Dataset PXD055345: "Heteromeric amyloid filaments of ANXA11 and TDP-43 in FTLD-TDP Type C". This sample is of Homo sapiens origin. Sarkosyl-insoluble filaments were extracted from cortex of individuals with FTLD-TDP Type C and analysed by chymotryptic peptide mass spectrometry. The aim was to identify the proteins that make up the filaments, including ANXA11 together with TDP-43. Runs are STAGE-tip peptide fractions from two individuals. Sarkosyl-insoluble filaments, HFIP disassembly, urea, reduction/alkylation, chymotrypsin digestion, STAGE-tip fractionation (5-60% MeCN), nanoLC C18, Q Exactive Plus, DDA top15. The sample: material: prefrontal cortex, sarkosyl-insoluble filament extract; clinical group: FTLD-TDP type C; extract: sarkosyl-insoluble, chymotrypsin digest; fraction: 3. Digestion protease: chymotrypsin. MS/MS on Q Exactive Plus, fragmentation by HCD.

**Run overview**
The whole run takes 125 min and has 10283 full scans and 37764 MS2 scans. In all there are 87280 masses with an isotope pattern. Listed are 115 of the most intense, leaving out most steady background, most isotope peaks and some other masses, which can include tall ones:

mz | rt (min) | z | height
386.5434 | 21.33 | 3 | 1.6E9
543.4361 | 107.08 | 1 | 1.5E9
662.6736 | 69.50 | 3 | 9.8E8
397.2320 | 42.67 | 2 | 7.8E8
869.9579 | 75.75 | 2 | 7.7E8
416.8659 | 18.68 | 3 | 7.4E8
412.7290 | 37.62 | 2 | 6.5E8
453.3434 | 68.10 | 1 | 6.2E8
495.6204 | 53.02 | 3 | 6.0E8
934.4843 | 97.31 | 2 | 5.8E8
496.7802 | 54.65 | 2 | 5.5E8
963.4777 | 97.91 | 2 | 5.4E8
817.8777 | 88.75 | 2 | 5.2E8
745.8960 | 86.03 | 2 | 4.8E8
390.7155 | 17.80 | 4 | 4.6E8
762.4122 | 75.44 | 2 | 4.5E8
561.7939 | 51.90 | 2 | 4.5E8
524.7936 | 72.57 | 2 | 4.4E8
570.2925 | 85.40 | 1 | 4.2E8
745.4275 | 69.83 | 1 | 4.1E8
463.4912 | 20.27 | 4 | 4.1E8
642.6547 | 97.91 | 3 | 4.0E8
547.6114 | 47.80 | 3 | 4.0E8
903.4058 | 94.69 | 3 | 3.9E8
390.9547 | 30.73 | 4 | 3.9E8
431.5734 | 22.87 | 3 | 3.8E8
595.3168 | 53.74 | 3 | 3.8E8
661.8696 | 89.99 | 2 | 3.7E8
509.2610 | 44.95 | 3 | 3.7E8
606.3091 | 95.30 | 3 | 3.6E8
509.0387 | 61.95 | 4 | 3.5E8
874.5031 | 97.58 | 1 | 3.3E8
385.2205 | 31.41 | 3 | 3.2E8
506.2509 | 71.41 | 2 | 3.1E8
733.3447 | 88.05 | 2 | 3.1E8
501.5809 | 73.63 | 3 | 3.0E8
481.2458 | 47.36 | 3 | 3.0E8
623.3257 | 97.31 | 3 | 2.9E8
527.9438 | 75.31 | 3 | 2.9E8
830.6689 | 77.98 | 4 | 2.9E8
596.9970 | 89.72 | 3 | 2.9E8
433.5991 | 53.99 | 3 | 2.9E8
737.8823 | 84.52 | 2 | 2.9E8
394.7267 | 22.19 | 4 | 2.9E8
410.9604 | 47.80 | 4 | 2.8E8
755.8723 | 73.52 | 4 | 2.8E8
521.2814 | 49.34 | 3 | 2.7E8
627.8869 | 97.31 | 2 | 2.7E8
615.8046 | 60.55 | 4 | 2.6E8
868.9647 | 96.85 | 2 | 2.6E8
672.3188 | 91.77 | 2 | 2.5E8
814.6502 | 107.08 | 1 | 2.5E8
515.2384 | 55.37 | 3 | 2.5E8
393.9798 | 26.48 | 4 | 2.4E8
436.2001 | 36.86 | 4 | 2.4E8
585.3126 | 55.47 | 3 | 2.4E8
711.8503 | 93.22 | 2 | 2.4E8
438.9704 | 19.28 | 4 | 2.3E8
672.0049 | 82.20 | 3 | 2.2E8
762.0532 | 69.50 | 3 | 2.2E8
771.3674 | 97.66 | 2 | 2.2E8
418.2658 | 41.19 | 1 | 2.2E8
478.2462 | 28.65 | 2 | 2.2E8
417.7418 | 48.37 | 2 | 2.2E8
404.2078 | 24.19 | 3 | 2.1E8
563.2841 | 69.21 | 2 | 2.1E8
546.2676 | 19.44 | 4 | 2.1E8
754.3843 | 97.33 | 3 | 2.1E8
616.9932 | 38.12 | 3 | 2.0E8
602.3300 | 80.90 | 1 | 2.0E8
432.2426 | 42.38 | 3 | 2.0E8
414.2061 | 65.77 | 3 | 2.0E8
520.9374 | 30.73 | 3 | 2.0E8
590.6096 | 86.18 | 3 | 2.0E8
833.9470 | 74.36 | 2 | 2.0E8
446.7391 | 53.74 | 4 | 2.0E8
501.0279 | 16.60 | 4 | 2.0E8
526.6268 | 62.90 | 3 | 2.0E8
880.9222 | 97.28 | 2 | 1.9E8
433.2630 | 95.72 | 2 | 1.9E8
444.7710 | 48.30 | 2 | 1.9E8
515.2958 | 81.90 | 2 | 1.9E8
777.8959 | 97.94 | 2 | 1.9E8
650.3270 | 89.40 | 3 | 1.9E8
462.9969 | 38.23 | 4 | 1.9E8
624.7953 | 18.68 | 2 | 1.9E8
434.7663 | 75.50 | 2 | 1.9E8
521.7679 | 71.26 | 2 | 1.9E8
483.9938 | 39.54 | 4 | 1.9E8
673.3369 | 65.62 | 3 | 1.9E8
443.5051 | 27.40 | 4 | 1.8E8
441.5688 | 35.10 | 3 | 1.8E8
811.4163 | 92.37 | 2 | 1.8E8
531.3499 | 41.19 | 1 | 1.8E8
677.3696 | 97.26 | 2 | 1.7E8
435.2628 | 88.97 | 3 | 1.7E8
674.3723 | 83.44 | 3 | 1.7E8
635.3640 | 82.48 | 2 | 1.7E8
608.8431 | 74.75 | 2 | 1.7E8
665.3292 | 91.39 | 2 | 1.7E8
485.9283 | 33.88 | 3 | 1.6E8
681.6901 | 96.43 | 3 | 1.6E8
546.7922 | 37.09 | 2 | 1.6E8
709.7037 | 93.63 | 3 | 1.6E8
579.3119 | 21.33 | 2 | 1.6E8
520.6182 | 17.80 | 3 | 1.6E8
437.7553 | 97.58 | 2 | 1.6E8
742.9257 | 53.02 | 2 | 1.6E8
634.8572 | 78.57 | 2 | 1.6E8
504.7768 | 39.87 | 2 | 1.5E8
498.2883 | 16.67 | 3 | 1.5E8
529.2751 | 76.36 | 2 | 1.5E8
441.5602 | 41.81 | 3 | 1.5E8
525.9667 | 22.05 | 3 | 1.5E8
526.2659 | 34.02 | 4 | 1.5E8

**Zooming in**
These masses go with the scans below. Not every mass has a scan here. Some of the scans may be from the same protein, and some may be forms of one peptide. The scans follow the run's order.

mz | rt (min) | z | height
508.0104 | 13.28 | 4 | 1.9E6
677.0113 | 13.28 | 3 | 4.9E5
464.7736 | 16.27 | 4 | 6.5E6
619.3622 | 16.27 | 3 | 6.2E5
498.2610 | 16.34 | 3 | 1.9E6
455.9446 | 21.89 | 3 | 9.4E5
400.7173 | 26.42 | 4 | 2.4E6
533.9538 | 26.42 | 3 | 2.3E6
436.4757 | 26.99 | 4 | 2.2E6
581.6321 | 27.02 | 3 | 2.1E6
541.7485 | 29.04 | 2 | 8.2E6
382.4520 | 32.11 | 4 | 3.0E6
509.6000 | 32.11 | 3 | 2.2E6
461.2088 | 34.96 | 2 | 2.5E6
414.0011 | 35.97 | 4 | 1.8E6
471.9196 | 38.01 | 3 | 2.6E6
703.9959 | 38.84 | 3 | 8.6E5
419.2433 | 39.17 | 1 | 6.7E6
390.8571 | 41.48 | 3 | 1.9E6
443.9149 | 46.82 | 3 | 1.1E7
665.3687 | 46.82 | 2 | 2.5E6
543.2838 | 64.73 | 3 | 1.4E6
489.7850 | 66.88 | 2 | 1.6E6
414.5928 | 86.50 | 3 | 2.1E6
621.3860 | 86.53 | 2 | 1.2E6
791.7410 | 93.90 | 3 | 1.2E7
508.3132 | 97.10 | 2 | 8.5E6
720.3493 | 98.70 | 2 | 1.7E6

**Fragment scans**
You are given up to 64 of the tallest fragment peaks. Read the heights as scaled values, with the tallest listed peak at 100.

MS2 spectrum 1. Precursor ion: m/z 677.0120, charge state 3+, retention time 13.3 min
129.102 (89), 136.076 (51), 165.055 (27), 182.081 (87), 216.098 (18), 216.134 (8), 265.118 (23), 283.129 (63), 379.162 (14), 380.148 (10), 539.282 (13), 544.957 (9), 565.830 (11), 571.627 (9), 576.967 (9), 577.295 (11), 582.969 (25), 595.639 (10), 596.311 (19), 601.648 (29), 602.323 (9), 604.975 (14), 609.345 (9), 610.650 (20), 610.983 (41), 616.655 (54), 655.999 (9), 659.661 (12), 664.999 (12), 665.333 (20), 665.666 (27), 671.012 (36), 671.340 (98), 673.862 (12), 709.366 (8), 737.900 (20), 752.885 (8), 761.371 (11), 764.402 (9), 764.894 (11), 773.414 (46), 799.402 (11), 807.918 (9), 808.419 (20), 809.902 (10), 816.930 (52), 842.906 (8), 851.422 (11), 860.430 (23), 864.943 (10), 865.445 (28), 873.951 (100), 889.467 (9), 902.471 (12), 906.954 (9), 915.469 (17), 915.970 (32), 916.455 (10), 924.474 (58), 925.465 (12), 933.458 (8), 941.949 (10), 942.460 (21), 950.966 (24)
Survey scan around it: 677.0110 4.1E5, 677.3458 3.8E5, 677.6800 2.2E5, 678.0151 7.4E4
Sequence: KSSEGSGKKKLSEQASNTY
Assignment confidence: very high
From: 1-phosphatidylinositol 4,5-bisphosphate phosphodiesterase beta-1 (PLCB1, Q9NQ66)
Marked peaks: {"y1": 182.08, "y2": 283.13, "y15²⁺": 799.40, "y18²⁺": 950.97, "b2": 216.13, "b8": 761.37, "b9": 889.47, "b11²⁺": 565.83, "b12²⁺": 609.35, "b13²⁺": 673.86, "b14²⁺": 737.90, "b15²⁺": 773.41, "b16²⁺": 816.93, "b17²⁺": 873.95, "b18²⁺": 924.47, "y2-H2O": 265.12, "y3-H2O": 379.16, "y3-NH3": 380.15, "y18-H2O²⁺": 941.95, "y18-NH3²⁺": 942.46, "b15-H2O²⁺": 764.40, "b15-NH3²⁺": 764.89, "b16-H2O²⁺": 807.92, "b16-NH3²⁺": 808.42, "b17-H2O²⁺": 864.94, "b17-NH3²⁺": 865.45, "b18-H2O²⁺": 915.47, "b18-NH3²⁺": 915.97, "p-H2O³⁺": 671.01, "p-NH3³⁺": 671.34, "internal NT": 216.10, "imm(Y)": 136.08}

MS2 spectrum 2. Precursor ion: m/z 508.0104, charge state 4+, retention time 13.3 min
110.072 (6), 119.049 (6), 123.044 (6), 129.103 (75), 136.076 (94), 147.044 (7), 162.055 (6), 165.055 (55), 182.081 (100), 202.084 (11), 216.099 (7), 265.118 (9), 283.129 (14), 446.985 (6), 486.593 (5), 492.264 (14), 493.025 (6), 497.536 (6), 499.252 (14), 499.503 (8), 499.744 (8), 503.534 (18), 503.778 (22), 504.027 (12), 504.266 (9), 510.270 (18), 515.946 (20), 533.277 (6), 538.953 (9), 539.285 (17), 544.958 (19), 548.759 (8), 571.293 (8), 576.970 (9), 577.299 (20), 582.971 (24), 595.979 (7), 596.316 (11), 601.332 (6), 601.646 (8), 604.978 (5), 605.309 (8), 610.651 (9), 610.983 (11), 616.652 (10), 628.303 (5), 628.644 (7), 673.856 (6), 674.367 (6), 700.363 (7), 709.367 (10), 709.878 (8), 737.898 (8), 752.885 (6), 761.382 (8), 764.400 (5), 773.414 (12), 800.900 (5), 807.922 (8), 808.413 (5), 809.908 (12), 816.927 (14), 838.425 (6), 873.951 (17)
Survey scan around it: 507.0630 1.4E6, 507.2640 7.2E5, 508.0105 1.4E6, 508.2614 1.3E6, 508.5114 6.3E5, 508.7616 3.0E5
The same neutral mass as scan 1, at another charge and at about the same time. Recurring here: scan 1's b8, b14²⁺, b15²⁺, b16²⁺, b17²⁺, y1 and y2.
Sequence: KSSEGSGKKKLSEQASNTY
Assignment confidence: very high
From: 1-phosphatidylinositol 4,5-bisphosphate phosphodiesterase beta-1 (PLCB1, Q9NQ66)
Marked peaks: {"y1": 182.08, "y2": 283.13, "y15³⁺": 533.28, "y17³⁺": 605.31, "b8": 761.38, "b14²⁺": 737.90, "b14³⁺": 492.26, "b15²⁺": 773.41, "b15³⁺": 515.95, "b16²⁺": 816.93, "b16³⁺": 544.96, "b17²⁺": 873.95, "b17³⁺": 582.97, "b18³⁺": 616.65, "y2-H2O": 265.12, "b15-H2O²⁺": 764.40, "b16-H2O²⁺": 807.92, "b16-NH3²⁺": 808.41, "internal SN": 202.08, "internal NT": 216.10, "imm(Y)": 136.08}

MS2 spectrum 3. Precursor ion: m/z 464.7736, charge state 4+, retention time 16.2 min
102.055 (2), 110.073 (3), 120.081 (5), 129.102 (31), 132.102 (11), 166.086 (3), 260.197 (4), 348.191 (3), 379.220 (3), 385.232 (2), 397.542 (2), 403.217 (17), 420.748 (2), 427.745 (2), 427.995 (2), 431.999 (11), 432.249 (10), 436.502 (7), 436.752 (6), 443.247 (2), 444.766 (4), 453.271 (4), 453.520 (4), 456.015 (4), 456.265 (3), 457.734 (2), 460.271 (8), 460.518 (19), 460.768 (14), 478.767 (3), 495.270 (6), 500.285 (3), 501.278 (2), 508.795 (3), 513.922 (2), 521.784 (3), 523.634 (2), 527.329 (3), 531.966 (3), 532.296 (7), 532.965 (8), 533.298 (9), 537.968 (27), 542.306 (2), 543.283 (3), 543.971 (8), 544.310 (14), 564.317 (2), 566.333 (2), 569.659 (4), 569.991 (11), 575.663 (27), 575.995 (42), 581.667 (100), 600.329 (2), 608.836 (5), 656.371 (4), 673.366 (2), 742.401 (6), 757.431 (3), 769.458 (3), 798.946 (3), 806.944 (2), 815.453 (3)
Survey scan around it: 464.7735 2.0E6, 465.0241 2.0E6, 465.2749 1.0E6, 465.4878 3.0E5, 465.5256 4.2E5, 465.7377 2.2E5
Sequence: IKRLEEAQSKRQEKL
Assignment confidence: very high
From: 1-phosphatidylinositol 4,5-bisphosphate phosphodiesterase beta-1 (PLCB1, Q9NQ66)
Marked peaks: {"y1": 132.10, "y2": 260.20, "y7²⁺": 444.77, "y8²⁺": 508.80, "y9²⁺": 544.31, "y10²⁺": 608.84, "y14³⁺": 581.67, "y14⁴⁺": 436.50, "b6": 769.46, "b6²⁺": 385.23, "b7²⁺": 420.75, "b13²⁺": 798.95, "b13³⁺": 532.97, "b14³⁺": 575.66, "y5-NH3": 656.37, "y8-NH3²⁺": 500.29, "p-H2O⁴⁺": 460.27, "p-NH3⁴⁺": 460.52, "internal KRLE": 527.33, "internal KRQE": 542.31, "imm(E)": 102.06, "y14⁴⁺+i": 436.75, "p-NH3⁴⁺+i": 460.77, "b13³⁺+i": 533.30, "b14³⁺+i": 576.00}

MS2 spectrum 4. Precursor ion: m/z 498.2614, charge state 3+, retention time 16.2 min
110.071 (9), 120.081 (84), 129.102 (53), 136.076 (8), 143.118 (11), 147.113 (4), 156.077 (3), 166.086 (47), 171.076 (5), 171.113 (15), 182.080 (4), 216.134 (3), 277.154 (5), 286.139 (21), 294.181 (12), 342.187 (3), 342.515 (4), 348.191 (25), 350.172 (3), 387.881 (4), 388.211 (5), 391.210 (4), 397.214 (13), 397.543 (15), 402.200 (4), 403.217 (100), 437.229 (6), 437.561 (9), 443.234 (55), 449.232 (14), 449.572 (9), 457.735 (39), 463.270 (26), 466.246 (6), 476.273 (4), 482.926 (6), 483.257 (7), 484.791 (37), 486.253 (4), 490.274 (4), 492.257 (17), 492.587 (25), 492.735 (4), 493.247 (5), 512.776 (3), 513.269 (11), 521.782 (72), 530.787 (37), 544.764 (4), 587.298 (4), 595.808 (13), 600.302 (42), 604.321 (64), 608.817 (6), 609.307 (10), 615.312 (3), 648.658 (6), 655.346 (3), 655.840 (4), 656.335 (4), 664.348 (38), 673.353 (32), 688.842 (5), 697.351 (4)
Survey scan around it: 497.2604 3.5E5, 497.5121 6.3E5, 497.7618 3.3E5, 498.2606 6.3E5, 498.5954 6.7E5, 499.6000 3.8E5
Sequence: VADPRRC[Carbamidomethyl]ESKKF
Assignment confidence: very high
From: Small ribosomal subunit protein uS9 (RPS16, P62249)
Marked peaks: {"y1": 166.09, "y2": 294.18, "y9²⁺": 604.32, "y9³⁺": 403.22, "y11²⁺": 697.35, "b2": 171.11, "b3": 286.14, "b8²⁺": 492.74, "b10²⁺": 600.30, "b11²⁺": 664.35, "y2-NH3": 277.15, "y9-NH3²⁺": 595.81, "y11-NH3²⁺": 688.84, "b11-H2O²⁺": 655.35, "b11-NH3²⁺": 655.84, "a2": 143.12, "p-H2O³⁺": 492.26, "p-NH3³⁺": 492.59, "imm(F)": 120.08, "b11-NH3²⁺+i": 656.34}

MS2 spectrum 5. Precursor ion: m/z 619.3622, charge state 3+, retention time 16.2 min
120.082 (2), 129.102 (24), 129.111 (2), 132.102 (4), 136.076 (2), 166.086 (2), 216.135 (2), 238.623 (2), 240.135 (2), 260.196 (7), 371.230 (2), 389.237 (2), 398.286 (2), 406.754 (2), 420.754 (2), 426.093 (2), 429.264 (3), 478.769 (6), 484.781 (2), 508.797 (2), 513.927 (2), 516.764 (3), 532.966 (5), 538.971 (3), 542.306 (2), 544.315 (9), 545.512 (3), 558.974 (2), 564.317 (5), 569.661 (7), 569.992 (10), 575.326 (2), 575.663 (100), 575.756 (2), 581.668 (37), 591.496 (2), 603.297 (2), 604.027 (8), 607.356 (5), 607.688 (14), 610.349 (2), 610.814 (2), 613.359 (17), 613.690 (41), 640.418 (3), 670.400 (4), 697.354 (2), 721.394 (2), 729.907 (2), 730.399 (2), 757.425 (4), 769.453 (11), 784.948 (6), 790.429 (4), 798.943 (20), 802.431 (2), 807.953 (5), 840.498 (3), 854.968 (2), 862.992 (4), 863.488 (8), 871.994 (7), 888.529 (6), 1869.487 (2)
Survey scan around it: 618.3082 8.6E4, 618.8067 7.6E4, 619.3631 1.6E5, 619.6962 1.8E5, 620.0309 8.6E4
The same neutral mass as scan 3, at another charge and at about the same time. Shared peaks include scan 3's b6, b7²⁺, b13²⁺, y1, y2, y8²⁺, y9²⁺ and y14³⁺.
Sequence: IKRLEEAQSKRQEKL
Assignment confidence: very high
From: 1-phosphatidylinositol 4,5-bisphosphate phosphodiesterase beta-1 (PLCB1, Q9NQ66)
Marked peaks: {"y1": 132.10, "y2": 260.20, "y3": 389.24, "y7": 888.53, "y8²⁺": 508.80, "y9²⁺": 544.32, "y12²⁺": 729.91, "y13²⁺": 807.95, "y13³⁺": 538.97, "y14²⁺": 871.99, "y14³⁺": 581.67, "b3": 398.29, "b5": 640.42, "b6": 769.45, "b7": 840.50, "b7²⁺": 420.75, "b8²⁺": 484.78, "b11²⁺": 670.40, "b13²⁺": 798.94, "b14²⁺": 862.99, "y3-H2O": 371.23, "y12-NH3²⁺": 721.39, "y14-NH3²⁺": 863.49, "b13-NH3²⁺": 790.43, "p-H2O³⁺": 613.36, "p-NH3³⁺": 613.69, "internal KRQE": 542.31}

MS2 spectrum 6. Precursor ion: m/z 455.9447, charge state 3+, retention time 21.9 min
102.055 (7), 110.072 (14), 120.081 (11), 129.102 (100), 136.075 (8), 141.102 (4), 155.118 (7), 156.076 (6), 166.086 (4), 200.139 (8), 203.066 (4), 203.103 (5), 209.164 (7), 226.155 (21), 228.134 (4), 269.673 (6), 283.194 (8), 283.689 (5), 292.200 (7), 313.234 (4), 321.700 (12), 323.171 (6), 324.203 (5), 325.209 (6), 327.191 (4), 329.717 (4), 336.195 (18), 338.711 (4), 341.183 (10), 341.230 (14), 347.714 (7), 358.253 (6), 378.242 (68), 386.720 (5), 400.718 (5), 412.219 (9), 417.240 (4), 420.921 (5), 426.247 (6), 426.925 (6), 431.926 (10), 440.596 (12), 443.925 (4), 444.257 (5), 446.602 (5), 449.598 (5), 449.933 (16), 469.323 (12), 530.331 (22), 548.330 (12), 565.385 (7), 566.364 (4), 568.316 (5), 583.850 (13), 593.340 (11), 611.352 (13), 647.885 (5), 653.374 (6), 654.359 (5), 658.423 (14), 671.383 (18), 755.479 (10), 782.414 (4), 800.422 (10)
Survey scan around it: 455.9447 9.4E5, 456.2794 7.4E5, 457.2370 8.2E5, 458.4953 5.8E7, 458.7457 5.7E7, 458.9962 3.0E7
Sequence: AKAPKDPKLREL
Assignment confidence: very high
From: 1-phosphatidylinositol 4,5-bisphosphate phosphodiesterase beta-1 (PLCB1, Q9NQ66)
Marked peaks: {"y4": 530.33, "y5": 658.42, "y5²⁺": 329.72, "y6": 755.48, "y6²⁺": 378.24, "y9²⁺": 548.33, "y10²⁺": 583.85, "b2": 200.14, "b6": 611.35, "b6-H2O": 593.34, "internal PKD": 341.18, "internal APKD": 412.22, "imm(E)": 102.06}

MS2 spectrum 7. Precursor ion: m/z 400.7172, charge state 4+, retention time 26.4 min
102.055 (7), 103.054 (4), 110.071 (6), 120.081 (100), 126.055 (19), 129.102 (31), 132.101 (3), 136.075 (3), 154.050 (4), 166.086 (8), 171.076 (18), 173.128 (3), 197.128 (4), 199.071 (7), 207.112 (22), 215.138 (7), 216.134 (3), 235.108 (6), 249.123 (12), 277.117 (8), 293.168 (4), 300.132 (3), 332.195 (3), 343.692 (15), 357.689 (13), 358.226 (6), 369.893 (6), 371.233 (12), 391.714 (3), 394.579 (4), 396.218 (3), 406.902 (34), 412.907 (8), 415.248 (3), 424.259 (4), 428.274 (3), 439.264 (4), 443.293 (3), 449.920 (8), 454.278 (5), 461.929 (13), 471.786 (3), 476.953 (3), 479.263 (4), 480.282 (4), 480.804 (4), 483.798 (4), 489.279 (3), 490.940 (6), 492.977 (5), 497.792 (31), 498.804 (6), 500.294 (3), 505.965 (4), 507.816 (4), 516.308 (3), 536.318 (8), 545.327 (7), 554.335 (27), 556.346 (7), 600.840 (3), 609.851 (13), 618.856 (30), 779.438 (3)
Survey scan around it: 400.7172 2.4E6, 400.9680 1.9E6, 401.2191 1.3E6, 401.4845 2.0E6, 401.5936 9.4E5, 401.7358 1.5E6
Sequence: ESFEISKKRNKSF
Assignment confidence: very high
From: 1-phosphatidylinositol 4,5-bisphosphate phosphodiesterase beta-1 (PLCB1, Q9NQ66)
Marked peaks: {"y1": 166.09, "y7²⁺": 454.28, "y8²⁺": 497.79, "y8³⁺": 332.20, "y9²⁺": 554.34, "y9³⁺": 369.89, "y10²⁺": 618.86, "y10³⁺": 412.91, "y11³⁺": 461.93, "y12³⁺": 490.94, "b11³⁺": 449.92, "y2-H2O": 235.11, "y8-NH3²⁺": 489.28, "y9-H2O²⁺": 545.33, "y10-H2O²⁺": 609.85, "b2-H2O": 199.07, "a1": 102.06, "p-H2O⁴⁺": 396.22, "internal SK": 216.13, "internal FE-CO": 249.12, "internal FE": 277.12, "imm(F)": 120.08}

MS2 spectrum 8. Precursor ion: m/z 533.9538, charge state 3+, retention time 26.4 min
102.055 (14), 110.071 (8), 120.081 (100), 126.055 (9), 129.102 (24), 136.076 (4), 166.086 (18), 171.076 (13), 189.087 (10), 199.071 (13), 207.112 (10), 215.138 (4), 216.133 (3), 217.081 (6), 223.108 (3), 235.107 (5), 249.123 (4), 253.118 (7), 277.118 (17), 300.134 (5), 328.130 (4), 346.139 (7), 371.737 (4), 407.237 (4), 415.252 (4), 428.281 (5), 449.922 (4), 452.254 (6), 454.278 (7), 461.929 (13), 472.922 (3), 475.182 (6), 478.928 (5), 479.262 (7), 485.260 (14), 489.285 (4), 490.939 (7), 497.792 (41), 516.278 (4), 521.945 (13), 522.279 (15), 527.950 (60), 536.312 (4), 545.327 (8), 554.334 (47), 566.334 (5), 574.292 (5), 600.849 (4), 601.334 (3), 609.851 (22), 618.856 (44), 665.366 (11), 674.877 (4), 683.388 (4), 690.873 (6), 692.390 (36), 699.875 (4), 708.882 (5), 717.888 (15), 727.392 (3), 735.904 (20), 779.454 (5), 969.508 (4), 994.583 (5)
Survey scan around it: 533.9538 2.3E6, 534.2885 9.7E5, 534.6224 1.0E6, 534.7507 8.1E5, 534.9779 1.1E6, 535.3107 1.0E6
Same neutral mass as scan 7, at another charge and at about the same time. Recurring here: that scan's y1, y7²⁺, y8²⁺, y9²⁺, y10²⁺, y11³⁺ and y12³⁺.
Sequence: ESFEISKKRNKSF
Assignment confidence: very high
From: 1-phosphatidylinositol 4,5-bisphosphate phosphodiesterase beta-1 (PLCB1, Q9NQ66)
Marked peaks: {"y1": 166.09, "y2": 253.12, "y6": 779.45, "y7²⁺": 454.28, "y8": 994.58, "y8²⁺": 497.79, "y9²⁺": 554.33, "y10²⁺": 618.86, "y11²⁺": 692.39, "y11³⁺": 461.93, "y12²⁺": 735.90, "y12³⁺": 490.94, "b2": 217.08, "b12²⁺": 717.89, "y2-H2O": 235.11, "y8-NH3²⁺": 489.29, "y9-H2O²⁺": 545.33, "y10-H2O²⁺": 609.85, "y11-H2O²⁺": 683.39, "y12-NH3²⁺": 727.39, "b2-H2O": 199.07, "b3-H2O": 346.14, "b4-H2O": 475.18, "b11-H2O²⁺": 665.37, "b12-H2O²⁺": 708.88, "a1": 102.06, "a2": 189.09, "p-H2O³⁺": 527.95, "internal SK": 216.13, "internal FE-CO": 249.12, "internal FE": 277.12, "imm(F)": 120.08}

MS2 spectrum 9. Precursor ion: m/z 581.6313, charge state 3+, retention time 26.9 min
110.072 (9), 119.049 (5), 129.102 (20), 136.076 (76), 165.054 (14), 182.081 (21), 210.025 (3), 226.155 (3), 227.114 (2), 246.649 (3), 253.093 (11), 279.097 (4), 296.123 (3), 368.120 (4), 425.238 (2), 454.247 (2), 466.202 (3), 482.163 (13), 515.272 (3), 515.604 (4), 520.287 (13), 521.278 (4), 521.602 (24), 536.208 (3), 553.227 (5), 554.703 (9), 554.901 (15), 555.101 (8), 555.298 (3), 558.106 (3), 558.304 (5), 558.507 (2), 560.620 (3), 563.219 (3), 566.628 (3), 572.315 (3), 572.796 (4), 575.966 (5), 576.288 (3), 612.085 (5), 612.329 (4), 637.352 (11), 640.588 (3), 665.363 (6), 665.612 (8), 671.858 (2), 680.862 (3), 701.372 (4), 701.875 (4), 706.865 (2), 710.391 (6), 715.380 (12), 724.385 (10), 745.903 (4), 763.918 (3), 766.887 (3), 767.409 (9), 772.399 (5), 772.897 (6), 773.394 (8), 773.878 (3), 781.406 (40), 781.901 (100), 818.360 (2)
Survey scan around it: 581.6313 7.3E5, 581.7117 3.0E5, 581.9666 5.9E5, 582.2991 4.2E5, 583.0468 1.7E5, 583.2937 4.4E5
Sequence: SRIYPKGTRVDSSNY
Assignment confidence: high
From: 1-phosphatidylinositol 4,5-bisphosphate phosphodiesterase beta-1 (PLCB1, Q9NQ66) (or a close relative)
Marked peaks: {"y1": 182.08, "y2": 296.12, "b4": 520.29, "b11²⁺": 637.35, "b13²⁺": 724.39, "b14²⁺": 781.41, "y2-NH3": 279.10, "b2-NH3": 227.11, "b12-H2O²⁺": 671.86, "b13-H2O²⁺": 715.38, "b14-H2O²⁺": 772.40, "b14-NH3²⁺": 772.90, "imm(Y)": 136.08, "b14-NH3²⁺+i": 773.39}

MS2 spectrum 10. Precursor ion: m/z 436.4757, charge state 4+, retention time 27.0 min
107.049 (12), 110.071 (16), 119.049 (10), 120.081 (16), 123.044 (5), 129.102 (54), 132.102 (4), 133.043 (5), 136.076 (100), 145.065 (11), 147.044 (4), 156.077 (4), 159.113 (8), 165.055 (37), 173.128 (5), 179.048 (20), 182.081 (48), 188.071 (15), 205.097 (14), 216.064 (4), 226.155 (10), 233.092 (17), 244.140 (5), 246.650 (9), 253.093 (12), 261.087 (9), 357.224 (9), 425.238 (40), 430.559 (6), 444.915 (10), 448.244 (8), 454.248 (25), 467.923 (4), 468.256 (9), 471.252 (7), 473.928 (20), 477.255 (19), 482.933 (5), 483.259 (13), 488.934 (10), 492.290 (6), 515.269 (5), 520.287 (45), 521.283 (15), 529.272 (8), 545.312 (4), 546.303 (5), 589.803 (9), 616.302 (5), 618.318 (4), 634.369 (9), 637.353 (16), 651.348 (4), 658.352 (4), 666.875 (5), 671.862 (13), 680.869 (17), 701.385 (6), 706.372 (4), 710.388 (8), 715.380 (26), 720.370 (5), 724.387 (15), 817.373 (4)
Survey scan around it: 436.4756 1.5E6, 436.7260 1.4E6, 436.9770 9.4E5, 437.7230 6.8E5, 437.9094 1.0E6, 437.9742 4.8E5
The same neutral mass as scan 9, in a different charge state and at about the same time. The peaks in common include scan 9's b4, b11²⁺, b13²⁺ and y1.
Sequence: SRIYPKGTRVDSSNY
Assignment confidence: very high
From: 1-phosphatidylinositol 4,5-bisphosphate phosphodiesterase beta-1 (PLCB1, Q9NQ66) (or a close relative)
Marked peaks: {"y1": 182.08, "b2": 244.14, "b3": 357.22, "b4": 520.29, "b11²⁺": 637.35, "b11³⁺": 425.24, "b12²⁺": 680.87, "b12³⁺": 454.25, "b13²⁺": 724.39, "b13³⁺": 483.26, "b12-H2O²⁺": 671.86, "b13-H2O²⁺": 715.38, "a4": 492.29, "internal PK": 226.16, "imm(Y)": 136.08}

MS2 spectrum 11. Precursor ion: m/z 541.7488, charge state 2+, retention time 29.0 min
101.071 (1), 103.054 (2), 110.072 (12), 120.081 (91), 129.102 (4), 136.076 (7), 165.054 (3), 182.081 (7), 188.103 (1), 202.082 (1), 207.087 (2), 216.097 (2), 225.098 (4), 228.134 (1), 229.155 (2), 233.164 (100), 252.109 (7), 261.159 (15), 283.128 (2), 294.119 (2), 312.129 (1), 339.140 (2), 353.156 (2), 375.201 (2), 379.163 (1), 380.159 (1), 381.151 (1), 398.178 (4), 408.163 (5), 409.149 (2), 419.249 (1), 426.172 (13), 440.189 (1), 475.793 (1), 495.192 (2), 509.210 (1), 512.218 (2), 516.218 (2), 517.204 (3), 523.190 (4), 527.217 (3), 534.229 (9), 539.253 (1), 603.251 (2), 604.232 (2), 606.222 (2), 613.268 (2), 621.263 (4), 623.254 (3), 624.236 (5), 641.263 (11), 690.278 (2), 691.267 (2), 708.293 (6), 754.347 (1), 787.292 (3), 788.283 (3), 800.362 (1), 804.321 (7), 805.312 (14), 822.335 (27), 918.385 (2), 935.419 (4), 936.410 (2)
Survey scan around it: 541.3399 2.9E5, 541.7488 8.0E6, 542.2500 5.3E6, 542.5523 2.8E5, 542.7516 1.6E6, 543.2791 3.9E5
Sequence: FINSSHNTY
Assignment confidence: very high
From: 1-phosphatidylinositol 4,5-bisphosphate phosphodiesterase beta-1 (PLCB1, Q9NQ66) (or a close relative)
Marked peaks: {"y1": 182.08, "y2": 283.13, "y4": 534.23, "y5": 621.26, "y6": 708.29, "y7": 822.34, "y8": 935.42, "b2": 261.16, "b3": 375.20, "b7": 800.36, "y3-H2O": 379.16, "y4-H2O": 516.22, "y4-NH3": 517.20, "y5-H2O": 603.25, "y5-NH3": 604.23, "y6-H2O": 690.28, "y6-NH3": 691.27, "y7-H2O": 804.32, "y7-NH3": 805.31, "y8-NH3": 918.39, "a2": 233.16, "internal NT-CO": 188.10, "internal NS": 202.08, "internal SH-H2O": 207.09, "internal NT": 216.10, "internal SH": 225.10, "internal IN": 228.13, "internal HN": 252.11, "internal SSH-H2O": 294.12, "internal SSH": 312.13, "internal SHN": 339.14, "internal HNT": 353.16, "internal NSSH": 426.17, "internal SHNT": 440.19, "imm(H)": 110.07, "imm(F)": 120.08, "imm(Y)": 136.08}

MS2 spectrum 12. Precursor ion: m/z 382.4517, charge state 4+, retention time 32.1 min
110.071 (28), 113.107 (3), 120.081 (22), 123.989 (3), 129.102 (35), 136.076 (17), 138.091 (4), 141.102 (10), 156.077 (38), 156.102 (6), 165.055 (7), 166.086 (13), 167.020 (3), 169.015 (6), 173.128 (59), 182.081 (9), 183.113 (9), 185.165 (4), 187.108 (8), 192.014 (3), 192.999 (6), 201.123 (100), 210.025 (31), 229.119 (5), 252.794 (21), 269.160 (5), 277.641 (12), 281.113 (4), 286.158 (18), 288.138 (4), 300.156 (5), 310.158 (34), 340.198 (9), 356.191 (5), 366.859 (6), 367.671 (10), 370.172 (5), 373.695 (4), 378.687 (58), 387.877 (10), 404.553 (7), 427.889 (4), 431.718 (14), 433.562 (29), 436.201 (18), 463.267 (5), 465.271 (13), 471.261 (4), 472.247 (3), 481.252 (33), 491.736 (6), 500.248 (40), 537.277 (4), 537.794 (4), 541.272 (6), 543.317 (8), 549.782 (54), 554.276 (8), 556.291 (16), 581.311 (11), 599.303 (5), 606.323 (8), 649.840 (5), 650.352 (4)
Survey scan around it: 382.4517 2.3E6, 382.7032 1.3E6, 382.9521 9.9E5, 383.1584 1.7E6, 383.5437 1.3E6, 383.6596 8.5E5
Sequence: DLSLVKDARC[Carbamidomethyl]GRH
Assignment confidence: very high
From: 1-phosphatidylinositol 4,5-bisphosphate phosphodiesterase beta-1 (PLCB1, Q9NQ66)
Marked peaks: {"y1": 156.08, "y6²⁺": 378.69, "y6³⁺": 252.79, "y7²⁺": 436.20, "y8²⁺": 500.25, "y9²⁺": 549.78, "y9³⁺": 366.86, "y10²⁺": 606.32, "y10³⁺": 404.55, "y11²⁺": 649.84, "y11³⁺": 433.56, "y12³⁺": 471.26, "b2": 229.12, "y6-NH3²⁺": 370.17, "y8-NH3²⁺": 491.74, "y9-NH3²⁺": 541.27, "b11-H2O²⁺": 599.30, "a2": 201.12, "imm(H)": 110.07}

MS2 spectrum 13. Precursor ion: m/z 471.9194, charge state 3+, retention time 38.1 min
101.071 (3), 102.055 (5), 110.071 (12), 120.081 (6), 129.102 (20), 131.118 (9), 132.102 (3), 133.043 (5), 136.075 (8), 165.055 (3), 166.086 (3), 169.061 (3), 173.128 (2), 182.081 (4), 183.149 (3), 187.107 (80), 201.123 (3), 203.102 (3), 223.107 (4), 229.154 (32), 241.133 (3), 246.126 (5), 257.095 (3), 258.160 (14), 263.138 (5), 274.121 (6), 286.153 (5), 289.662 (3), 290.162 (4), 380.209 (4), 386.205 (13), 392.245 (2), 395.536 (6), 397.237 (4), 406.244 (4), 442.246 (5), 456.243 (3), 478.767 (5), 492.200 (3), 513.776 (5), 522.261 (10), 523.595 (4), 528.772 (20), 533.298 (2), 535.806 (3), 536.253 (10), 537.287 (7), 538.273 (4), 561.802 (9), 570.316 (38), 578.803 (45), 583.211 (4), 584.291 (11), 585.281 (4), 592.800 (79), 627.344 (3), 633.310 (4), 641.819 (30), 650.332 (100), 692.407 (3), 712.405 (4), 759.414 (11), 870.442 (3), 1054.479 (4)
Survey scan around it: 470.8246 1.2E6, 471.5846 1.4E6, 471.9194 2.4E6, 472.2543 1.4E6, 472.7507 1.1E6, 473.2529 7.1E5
Sequence: IC[Carbamidomethyl]LRNERNQPL picked at isotope +1
Assignment confidence: very high
From: 1-phosphatidylinositol 4,5-bisphosphate phosphodiesterase beta-1 (PLCB1, Q9NQ66)
Marked peaks: {"y1": 132.10, "y2": 229.15, "y7": 870.44, "y8²⁺": 513.78, "y9²⁺": 570.32, "y10²⁺": 650.33, "b2": 274.12, "b8²⁺": 528.77, "b9²⁺": 592.80, "y9-NH3²⁺": 561.80, "y10-NH3²⁺": 641.82, "b9-NH3²⁺": 584.29, "a2": 246.13, "internal ER": 286.15, "imm(Q)": 101.07, "imm(E)": 102.06, "imm(C(cam))": 133.04}

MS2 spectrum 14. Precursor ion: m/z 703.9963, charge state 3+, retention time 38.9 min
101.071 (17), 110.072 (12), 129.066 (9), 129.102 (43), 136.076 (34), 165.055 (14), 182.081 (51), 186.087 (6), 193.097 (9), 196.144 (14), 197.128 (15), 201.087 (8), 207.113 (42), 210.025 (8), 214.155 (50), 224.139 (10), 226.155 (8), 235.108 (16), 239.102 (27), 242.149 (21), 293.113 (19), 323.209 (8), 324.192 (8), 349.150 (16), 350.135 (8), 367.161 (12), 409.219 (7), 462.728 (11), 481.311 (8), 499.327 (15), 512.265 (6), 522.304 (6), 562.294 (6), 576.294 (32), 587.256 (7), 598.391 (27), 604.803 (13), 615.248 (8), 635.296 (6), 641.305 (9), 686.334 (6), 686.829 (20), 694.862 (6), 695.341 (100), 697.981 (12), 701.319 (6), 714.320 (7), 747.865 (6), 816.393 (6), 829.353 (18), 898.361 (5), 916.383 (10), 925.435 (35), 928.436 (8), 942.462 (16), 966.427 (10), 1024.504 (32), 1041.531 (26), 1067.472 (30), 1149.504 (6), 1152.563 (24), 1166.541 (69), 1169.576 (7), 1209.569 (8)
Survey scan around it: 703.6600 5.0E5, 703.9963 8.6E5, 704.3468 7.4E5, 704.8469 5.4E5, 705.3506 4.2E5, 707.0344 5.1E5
Sequence: SFENHVDSPKQQAKMAEY picked at isotope +1
Assignment confidence: very high
From: 1-phosphatidylinositol 4,5-bisphosphate phosphodiesterase beta-1 (PLCB1, Q9NQ66)
Marked peaks: {"y1": 182.08, "y13²⁺": 747.87, "y14²⁺": 816.39, "b2": 235.11, "b5": 615.25, "b6": 714.32, "b7": 829.35, "b8": 916.38, "b11²⁺": 635.30, "y2-H2O": 293.11, "b6-NH3²⁺": 349.15, "b8-H2O": 898.36, "a2": 207.11, "a5": 587.26, "p-NH3³⁺": 697.98, "imm(Q)": 101.07, "imm(H)": 110.07, "imm(Y)": 136.08}

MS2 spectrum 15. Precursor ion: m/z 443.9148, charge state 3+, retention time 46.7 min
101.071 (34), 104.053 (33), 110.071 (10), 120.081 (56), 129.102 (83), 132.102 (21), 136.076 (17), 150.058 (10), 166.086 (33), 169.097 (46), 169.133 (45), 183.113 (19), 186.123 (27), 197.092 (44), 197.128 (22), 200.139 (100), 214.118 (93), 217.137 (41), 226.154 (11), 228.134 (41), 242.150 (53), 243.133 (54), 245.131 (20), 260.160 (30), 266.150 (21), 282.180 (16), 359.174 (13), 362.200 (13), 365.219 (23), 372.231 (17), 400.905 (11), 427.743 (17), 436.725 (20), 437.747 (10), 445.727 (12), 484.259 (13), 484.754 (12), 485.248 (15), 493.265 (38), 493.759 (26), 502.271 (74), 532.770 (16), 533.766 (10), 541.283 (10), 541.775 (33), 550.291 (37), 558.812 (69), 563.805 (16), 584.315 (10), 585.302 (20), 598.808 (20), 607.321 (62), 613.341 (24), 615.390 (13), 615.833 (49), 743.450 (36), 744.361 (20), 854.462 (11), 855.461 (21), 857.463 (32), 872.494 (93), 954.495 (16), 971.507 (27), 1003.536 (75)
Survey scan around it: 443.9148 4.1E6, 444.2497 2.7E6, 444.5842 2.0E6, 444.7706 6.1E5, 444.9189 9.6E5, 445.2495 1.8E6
Sequence: VNLMEQRAKQL
Assignment confidence: very high
From: 1-phosphatidylinositol 4,5-bisphosphate phosphodiesterase beta-1 (PLCB1, Q9NQ66)
Marked peaks: {"y1": 132.10, "y2": 260.16, "y5": 615.39, "y6": 743.45, "y6²⁺": 372.23, "y7": 872.49, "y8": 1003.54, "y8²⁺": 502.27, "y9²⁺": 558.81, "y10²⁺": 615.83, "b2": 214.12, "y2-H2O": 242.15, "y2-NH3": 243.13, "y7-NH3": 855.46, "y7-H2O²⁺": 427.74, "y8-H2O²⁺": 493.27, "y8-NH3²⁺": 493.76, "y10-NH3²⁺": 607.32, "b2-NH3": 197.09, "a2": 186.12, "internal AK": 200.14, "internal LM-CO": 217.14, "internal NL": 228.13, "internal LM": 245.13, "internal NLM": 359.17, "internal EQRA": 485.25, "imm(Q)": 101.07, "imm(M)": 104.05}

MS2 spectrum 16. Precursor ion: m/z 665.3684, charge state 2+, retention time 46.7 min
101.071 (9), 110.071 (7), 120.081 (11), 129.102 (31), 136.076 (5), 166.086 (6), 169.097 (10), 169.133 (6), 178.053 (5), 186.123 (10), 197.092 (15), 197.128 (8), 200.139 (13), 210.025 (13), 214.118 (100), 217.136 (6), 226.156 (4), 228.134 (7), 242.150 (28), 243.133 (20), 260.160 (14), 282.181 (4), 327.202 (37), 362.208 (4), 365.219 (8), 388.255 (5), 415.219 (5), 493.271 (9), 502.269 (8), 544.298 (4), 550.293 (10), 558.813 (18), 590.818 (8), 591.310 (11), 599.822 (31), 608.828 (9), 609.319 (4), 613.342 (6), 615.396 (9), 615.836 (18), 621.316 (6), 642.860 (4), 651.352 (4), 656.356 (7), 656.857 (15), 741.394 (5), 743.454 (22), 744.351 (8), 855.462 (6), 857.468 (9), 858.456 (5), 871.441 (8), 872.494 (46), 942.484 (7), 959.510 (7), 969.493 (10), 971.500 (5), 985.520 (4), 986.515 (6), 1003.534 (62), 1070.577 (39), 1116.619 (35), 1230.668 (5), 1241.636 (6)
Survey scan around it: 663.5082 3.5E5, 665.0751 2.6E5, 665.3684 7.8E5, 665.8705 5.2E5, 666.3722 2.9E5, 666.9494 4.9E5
The same neutral mass as scan 15, at another charge and at about the same time. The peaks in common include that scan's y2, y5, y6, y7, y8, y8²⁺, y9²⁺ and y10²⁺.
Sequence: VNLMEQRAKQL
Assignment confidence: very high
From: 1-phosphatidylinositol 4,5-bisphosphate phosphodiesterase beta-1 (PLCB1, Q9NQ66)
Marked peaks: {"y2": 260.16, "y3": 388.26, "y5": 615.40, "y6": 743.45, "y7": 872.49, "y8": 1003.53, "y8²⁺": 502.27, "y9": 1116.62, "y9²⁺": 558.81, "y10": 1230.67, "y10²⁺": 615.84, "b2": 214.12, "b3": 327.20, "b7": 871.44, "b8": 942.48, "b9": 1070.58, "b10²⁺": 599.82, "y2-H2O": 242.15, "y2-NH3": 243.13, "y7-NH3": 855.46, "y8-H2O": 985.52, "y8-NH3": 986.52, "b2-NH3": 197.09, "b10-H2O²⁺": 590.82, "b10-NH3²⁺": 591.31, "a2": 186.12, "p-NH3²⁺": 656.86, "internal AK": 200.14, "internal NL": 228.13, "imm(Q)": 101.07}

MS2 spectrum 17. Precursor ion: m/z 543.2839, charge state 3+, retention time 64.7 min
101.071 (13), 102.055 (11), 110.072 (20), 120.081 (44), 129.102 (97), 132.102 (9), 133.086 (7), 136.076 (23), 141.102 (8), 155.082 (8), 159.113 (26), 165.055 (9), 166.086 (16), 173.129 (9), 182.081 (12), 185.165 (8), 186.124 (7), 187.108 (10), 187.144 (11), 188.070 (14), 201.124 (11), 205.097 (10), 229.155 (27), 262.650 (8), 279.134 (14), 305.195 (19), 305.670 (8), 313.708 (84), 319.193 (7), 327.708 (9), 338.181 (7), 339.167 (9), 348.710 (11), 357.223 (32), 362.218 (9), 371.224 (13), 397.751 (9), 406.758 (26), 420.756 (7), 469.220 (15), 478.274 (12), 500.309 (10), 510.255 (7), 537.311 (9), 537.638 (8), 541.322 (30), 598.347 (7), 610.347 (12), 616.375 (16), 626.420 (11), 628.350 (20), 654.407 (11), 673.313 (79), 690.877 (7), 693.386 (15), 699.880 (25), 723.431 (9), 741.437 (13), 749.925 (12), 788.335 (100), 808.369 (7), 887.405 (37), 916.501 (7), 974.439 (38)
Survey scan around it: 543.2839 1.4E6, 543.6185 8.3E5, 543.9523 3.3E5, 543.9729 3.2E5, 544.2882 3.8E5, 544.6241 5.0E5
Sequence: ARKGQISVDGFMRY
Assignment confidence: very high
From: 1-phosphatidylinositol 4,5-bisphosphate phosphodiesterase beta-1 (PLCB1, Q9NQ66)
Marked peaks: {"y1": 182.08, "y2": 338.18, "y3": 469.22, "y5": 673.31, "y6": 788.34, "y7": 887.41, "y8": 974.44, "b5": 541.32, "b6": 654.41, "b6²⁺": 327.71, "b7": 741.44, "b7²⁺": 371.22, "b8²⁺": 420.76, "b9²⁺": 478.27, "b5-NH3²⁺": 262.65, "b6-NH3²⁺": 319.19, "b7-H2O": 723.43, "b7-H2O²⁺": 362.22, "internal SV-CO": 159.11, "internal IS-CO": 173.13, "internal KG": 186.12, "internal SV": 187.11, "internal IS": 201.12, "internal GF": 205.10, "imm(Q)": 101.07, "imm(F)": 120.08, "imm(Y)": 136.08}

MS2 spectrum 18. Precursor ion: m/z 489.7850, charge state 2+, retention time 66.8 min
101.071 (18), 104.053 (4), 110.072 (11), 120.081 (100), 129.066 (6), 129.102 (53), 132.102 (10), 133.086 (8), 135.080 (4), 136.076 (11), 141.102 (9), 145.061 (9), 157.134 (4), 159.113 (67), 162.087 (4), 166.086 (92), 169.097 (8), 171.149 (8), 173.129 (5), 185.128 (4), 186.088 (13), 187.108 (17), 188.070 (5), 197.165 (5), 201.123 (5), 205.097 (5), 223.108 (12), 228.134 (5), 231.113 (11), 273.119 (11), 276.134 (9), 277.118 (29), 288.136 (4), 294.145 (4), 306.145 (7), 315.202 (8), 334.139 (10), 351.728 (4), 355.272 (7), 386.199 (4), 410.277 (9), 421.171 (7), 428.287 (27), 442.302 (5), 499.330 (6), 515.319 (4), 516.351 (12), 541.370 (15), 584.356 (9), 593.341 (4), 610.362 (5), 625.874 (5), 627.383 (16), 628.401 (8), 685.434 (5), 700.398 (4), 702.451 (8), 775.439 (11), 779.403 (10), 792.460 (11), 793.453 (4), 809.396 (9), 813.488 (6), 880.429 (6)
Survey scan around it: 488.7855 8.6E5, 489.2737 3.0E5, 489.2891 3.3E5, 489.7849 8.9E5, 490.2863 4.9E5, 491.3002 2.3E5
Sequence: SVKIISGQF
Assignment confidence: very high
From: 1-phosphatidylinositol 4,5-bisphosphate phosphodiesterase beta-1 (PLCB1, Q9NQ66)
Marked peaks: {"y1": 166.09, "y2": 294.15, "y7": 792.46, "b2": 187.11, "b3": 315.20, "b4": 428.29, "b5": 541.37, "b6": 628.40, "b8": 813.49, "y2-H2O": 276.13, "y2-NH3": 277.12, "y3-NH3": 334.14, "y4-NH3": 421.17, "y7-NH3": 775.44, "b2-H2O": 169.10, "b4-H2O": 410.28, "a2": 159.11, "internal SG": 145.06, "internal IS-CO": 173.13, "internal GQ": 186.09, "internal IS": 201.12, "internal SGQ": 273.12, "internal KII": 355.27, "internal KIIS": 442.30, "imm(Q)": 101.07, "imm(F)": 120.08}

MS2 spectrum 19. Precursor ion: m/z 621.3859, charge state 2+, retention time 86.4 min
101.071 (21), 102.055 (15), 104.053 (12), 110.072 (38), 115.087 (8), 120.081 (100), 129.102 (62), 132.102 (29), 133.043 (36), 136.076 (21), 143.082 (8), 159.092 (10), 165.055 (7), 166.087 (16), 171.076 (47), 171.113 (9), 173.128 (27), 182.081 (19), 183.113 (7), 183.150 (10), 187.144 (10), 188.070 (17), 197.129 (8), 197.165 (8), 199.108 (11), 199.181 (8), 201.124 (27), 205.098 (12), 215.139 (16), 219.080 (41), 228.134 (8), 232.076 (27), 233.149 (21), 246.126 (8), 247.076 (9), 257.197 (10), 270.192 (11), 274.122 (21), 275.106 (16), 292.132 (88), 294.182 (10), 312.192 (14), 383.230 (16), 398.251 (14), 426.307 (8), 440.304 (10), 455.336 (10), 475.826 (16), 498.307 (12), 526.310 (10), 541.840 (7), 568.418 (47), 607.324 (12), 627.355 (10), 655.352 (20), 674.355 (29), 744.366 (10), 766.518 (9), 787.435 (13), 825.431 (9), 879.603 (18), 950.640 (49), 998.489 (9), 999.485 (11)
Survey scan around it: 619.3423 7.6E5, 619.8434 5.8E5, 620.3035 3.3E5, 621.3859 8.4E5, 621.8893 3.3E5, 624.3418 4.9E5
Sequence: KKVVLPTLAC[Carbamidomethyl]L
Assignment confidence: very high
From: 1-phosphatidylinositol 4,5-bisphosphate phosphodiesterase beta-1 (PLCB1, Q9NQ66)
Marked peaks: {"y1": 132.10, "y2": 292.13, "y6": 674.36, "y7": 787.44, "b2": 257.20, "b4": 455.34, "b5": 568.42, "b7": 766.52, "b8": 879.60, "b8²⁺": 440.30, "b9": 950.64, "b9²⁺": 475.83, "y2-H2O": 274.12, "internal LPT-H2O": 294.18, "internal LPT": 312.19, "internal PTLA": 383.23, "imm(C(cam))": 133.04}

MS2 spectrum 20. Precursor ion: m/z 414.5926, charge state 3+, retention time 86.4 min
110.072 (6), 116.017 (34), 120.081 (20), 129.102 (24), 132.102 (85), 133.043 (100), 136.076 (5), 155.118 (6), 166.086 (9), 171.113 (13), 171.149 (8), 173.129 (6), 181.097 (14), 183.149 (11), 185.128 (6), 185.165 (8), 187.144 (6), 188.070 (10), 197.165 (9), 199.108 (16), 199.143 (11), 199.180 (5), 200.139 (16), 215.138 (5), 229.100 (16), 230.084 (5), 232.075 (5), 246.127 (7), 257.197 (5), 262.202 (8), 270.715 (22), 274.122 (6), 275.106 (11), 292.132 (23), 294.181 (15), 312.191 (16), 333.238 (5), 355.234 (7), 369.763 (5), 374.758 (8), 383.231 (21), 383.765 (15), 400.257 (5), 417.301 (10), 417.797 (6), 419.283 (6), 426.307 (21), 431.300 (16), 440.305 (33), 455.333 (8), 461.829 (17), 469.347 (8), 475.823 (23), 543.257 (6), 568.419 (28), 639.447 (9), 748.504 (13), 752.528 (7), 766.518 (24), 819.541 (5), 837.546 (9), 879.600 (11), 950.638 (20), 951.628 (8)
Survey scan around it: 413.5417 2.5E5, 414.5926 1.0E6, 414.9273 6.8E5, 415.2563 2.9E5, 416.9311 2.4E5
Same neutral mass as scan 19, at another charge and at about the same time. Shared peaks include scan 19's b5, b7, b8, b8²⁺, b9, b9²⁺, y1 and y2.
Sequence: KKVVLPTLAC[Carbamidomethyl]L
Assignment confidence: very high
From: 1-phosphatidylinositol 4,5-bisphosphate phosphodiesterase beta-1 (PLCB1, Q9NQ66)
Marked peaks: {"y1": 132.10, "y2": 292.13, "b2": 257.20, "b2²⁺": 129.10, "b4": 455.33, "b5": 568.42, "b6²⁺": 333.24, "b7": 766.52, "b7²⁺": 383.77, "b8": 879.60, "b8²⁺": 440.31, "b9": 950.64, "b9²⁺": 475.82, "y2-H2O": 274.12, "b7-H2O": 748.50, "b7-H2O²⁺": 374.76, "b8-H2O²⁺": 431.30, "internal LPT-H2O": 294.18, "internal LPT": 312.19, "internal PTLA": 383.23, "internal PTLAC[Carbamidomethyl]": 543.26, "imm(C(cam))": 133.04}

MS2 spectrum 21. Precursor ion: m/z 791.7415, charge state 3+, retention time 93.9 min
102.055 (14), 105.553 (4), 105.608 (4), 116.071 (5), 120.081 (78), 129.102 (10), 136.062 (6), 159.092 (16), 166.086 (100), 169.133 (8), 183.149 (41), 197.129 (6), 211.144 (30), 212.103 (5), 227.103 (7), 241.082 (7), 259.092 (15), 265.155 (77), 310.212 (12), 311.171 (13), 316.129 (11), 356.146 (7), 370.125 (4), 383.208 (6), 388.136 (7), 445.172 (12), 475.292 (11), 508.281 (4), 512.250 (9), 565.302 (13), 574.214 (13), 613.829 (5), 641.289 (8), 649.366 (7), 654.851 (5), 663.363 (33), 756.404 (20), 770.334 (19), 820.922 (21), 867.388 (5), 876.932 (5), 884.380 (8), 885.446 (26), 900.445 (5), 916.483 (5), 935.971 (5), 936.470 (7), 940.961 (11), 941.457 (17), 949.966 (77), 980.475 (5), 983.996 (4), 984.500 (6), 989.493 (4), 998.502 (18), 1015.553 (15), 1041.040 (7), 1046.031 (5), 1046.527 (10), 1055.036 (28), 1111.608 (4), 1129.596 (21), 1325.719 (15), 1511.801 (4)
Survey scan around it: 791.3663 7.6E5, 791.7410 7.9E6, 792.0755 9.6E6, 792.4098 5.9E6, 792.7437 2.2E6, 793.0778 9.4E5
Sequence: KTKTSQGNAVNPVWEEEPIVF
Assignment confidence: very high
From: 1-phosphatidylinositol 4,5-bisphosphate phosphodiesterase beta-1 (PLCB1, Q9NQ66)
Marked peaks: {"y1": 166.09, "y2": 265.16, "y4": 475.29, "b9": 916.48, "b10": 1015.55, "b10²⁺": 508.28, "b11": 1129.60, "b11²⁺": 565.30, "b12²⁺": 613.83, "b13": 1325.72, "b13²⁺": 663.36, "b14": 1511.80, "b14²⁺": 756.40, "b15²⁺": 820.92, "b16²⁺": 885.45, "b17²⁺": 949.97, "b18²⁺": 998.50, "b19²⁺": 1055.04, "b13-NH3²⁺": 654.85, "b16-NH3²⁺": 876.93, "b17-H2O²⁺": 940.96, "b17-NH3²⁺": 941.46, "b18-H2O²⁺": 989.49, "b19-H2O²⁺": 1046.03, "b19-NH3²⁺": 1046.53, "internal PV-CO": 169.13, "internal PI-CO": 183.15, "internal PV": 197.13, "internal PI": 211.14, "internal NP": 212.10, "internal EP": 227.10, "internal EE-H2O": 241.08, "internal EE": 259.09, "internal PIV": 310.21, "internal VNP": 311.17, "internal WE": 316.13, "internal EEP": 356.15, "internal EEE-H2O": 370.13, "internal PVW": 383.21, "internal EEE": 388.14, "internal WEE": 445.17, "internal PVWE": 512.25, "internal WEEE": 574.21, "internal PVWEE": 641.29, "internal PVWEEE": 770.33, "imm(E)": 102.06, "imm(F)": 120.08, "imm(W)": 159.09}

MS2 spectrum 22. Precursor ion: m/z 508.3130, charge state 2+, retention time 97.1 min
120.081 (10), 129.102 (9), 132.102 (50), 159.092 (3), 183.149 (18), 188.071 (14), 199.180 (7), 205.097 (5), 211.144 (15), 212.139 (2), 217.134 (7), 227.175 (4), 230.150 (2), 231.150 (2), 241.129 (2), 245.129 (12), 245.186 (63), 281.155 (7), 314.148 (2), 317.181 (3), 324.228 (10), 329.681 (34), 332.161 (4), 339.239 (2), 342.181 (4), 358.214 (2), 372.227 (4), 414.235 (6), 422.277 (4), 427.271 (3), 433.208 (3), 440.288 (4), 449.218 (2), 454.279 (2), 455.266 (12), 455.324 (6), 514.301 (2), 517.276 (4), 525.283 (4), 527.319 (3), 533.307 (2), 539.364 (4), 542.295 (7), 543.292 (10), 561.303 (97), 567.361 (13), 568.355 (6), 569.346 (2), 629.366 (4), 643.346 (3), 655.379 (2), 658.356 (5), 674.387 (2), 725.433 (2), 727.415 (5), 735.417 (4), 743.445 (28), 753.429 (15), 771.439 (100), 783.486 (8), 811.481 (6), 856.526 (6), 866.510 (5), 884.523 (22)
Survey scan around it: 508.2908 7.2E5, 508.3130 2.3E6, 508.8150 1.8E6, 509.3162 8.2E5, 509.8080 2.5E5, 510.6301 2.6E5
Sequence: KTSPFPILL
Assignment confidence: very high
From: 1-phosphatidylinositol 4,5-bisphosphate phosphodiesterase beta-1 (PLCB1, Q9NQ66)
Marked peaks: {"y1": 132.10, "y2": 245.19, "y4": 455.32, "b2": 230.15, "b3": 317.18, "b4": 414.24, "b5": 561.30, "b5²⁺": 281.16, "b6": 658.36, "b6²⁺": 329.68, "b7": 771.44, "b8": 884.52, "y2-H2O": 227.18, "b2-H2O": 212.14, "b5-H2O": 543.29, "b7-H2O": 753.43, "b8-H2O": 866.51, "a5": 533.31, "a7": 743.45, "a8": 856.53, "internal PI-CO": 183.15, "internal PI": 211.14, "internal PF-CO": 217.13, "internal PF": 245.13, "internal SPF-H2O": 314.15, "internal PIL": 324.23, "internal SPF": 332.16, "internal PFP": 342.18, "internal FPI": 358.21, "internal TSPF": 433.21, "internal PFPI": 455.27, "imm(F)": 120.08}

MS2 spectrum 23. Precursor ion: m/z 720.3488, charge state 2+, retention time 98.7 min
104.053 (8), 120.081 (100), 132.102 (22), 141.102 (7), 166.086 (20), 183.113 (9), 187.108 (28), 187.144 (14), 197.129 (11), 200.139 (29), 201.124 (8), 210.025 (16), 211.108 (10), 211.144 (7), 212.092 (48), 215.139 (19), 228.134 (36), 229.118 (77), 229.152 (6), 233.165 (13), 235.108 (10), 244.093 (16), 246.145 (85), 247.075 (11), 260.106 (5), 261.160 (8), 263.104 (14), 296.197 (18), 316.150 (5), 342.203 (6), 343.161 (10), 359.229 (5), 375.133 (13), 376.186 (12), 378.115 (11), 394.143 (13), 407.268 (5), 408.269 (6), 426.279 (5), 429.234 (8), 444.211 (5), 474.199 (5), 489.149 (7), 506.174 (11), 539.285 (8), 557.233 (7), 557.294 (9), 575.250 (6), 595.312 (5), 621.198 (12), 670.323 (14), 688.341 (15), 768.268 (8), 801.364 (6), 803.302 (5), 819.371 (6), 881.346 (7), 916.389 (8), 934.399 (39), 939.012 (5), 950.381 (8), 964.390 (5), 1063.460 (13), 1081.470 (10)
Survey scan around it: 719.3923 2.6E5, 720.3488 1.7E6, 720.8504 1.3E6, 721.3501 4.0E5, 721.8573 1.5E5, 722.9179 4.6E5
Sequence: LTVDQMMDFINL
Assignment confidence: very high
From: 1-phosphatidylinositol 4,5-bisphosphate phosphodiesterase beta-1 (PLCB1, Q9NQ66)
Marked peaks: {"y1": 132.10, "y2": 246.15, "y3": 359.23, "b2": 215.14, "b4": 429.23, "b5": 557.29, "b7": 819.37, "b8": 934.40, "b9": 1081.47, "y2-H2O": 228.13, "y2-NH3": 229.12, "y3-NH3": 342.20, "b2-H2O": 197.13, "b3-H2O": 296.20, "b5-H2O": 539.29, "b6-H2O": 670.32, "b7-H2O": 801.36, "b8-H2O": 916.39, "b9-H2O": 1063.46, "a2": 187.14, "internal TV-H2O": 183.11, "internal TV": 201.12, "internal FI-CO": 233.17, "internal DF-CO": 235.11, "internal DQ": 244.09, "internal MD": 247.08, "internal QM": 260.11, "internal FI": 261.16, "internal DF": 263.10, "internal TVD": 316.15, "internal VDQ": 343.16, "internal DQM": 375.13, "internal DFI": 376.19, "internal MMD": 378.12, "internal MDF": 394.14, "internal TVDQ": 444.21, "internal VDQM": 474.20, "internal DQMM": 506.17, "imm(M)": 104.05, "imm(F)": 120.08}

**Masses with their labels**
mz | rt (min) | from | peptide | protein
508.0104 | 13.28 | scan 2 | KSSEGSGKKKLSEQASNTY | PLCB1
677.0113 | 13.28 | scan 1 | KSSEGSGKKKLSEQASNTY | PLCB1
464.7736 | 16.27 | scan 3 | IKRLEEAQSKRQEKL | PLCB1
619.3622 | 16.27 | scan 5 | IKRLEEAQSKRQEKL | PLCB1
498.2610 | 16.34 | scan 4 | VADPRRC[Carbamidomethyl]ESKKF | RPS16
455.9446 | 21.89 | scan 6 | AKAPKDPKLREL | PLCB1
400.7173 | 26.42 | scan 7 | ESFEISKKRNKSF | PLCB1
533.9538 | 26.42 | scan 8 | ESFEISKKRNKSF | PLCB1
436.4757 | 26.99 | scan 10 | SRIYPKGTRVDSSNY | PLCB1 (or a close relative)
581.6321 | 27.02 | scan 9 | SRIYPKGTRVDSSNY | PLCB1 (or a close relative)
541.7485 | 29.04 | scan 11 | FINSSHNTY | PLCB1 (or a close relative)
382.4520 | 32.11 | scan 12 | DLSLVKDARC[Carbamidomethyl]GRH | PLCB1
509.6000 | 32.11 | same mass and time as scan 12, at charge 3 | DLSLVKDARC[Carbamidomethyl]GRH | PLCB1
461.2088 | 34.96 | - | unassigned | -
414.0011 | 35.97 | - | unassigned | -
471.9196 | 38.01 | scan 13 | IC[Carbamidomethyl]LRNERNQPL picked at isotope +1 | PLCB1
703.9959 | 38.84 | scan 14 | SFENHVDSPKQQAKMAEY picked at isotope +1 | PLCB1
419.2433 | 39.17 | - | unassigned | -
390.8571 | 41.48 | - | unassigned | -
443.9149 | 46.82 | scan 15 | VNLMEQRAKQL | PLCB1
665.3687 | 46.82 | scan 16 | VNLMEQRAKQL | PLCB1
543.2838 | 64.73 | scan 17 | ARKGQISVDGFMRY | PLCB1
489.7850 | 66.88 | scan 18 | SVKIISGQF | PLCB1
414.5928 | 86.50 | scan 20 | KKVVLPTLAC[Carbamidomethyl]L | PLCB1
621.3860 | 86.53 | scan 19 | KKVVLPTLAC[Carbamidomethyl]L | PLCB1
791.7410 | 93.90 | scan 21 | KTKTSQGNAVNPVWEEEPIVF | PLCB1
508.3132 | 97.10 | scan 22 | KTSPFPILL | PLCB1
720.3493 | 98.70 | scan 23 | LTVDQMMDFINL | PLCB1

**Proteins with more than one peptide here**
- Scans 1, 2, 3, 5, 6, 7, 8, 9, 10, 11, 12, 13, 14, 15, 16, 17, 18, 19, 20, 21, 22 and 23: 16 peptides of 1-phosphatidylinositol 4,5-bisphosphate phosphodiesterase beta-1 (PLCB1, Q9NQ66). These scans cover residues 65-89, 240-251, 285-298, 326-334, 401-427, 472-490, 553-565, 595-609, 679-687, 714-745, 774-784, 817-827 and 1110-1124 of its 1216 residues. 2 of the peptides could also come from a close relative.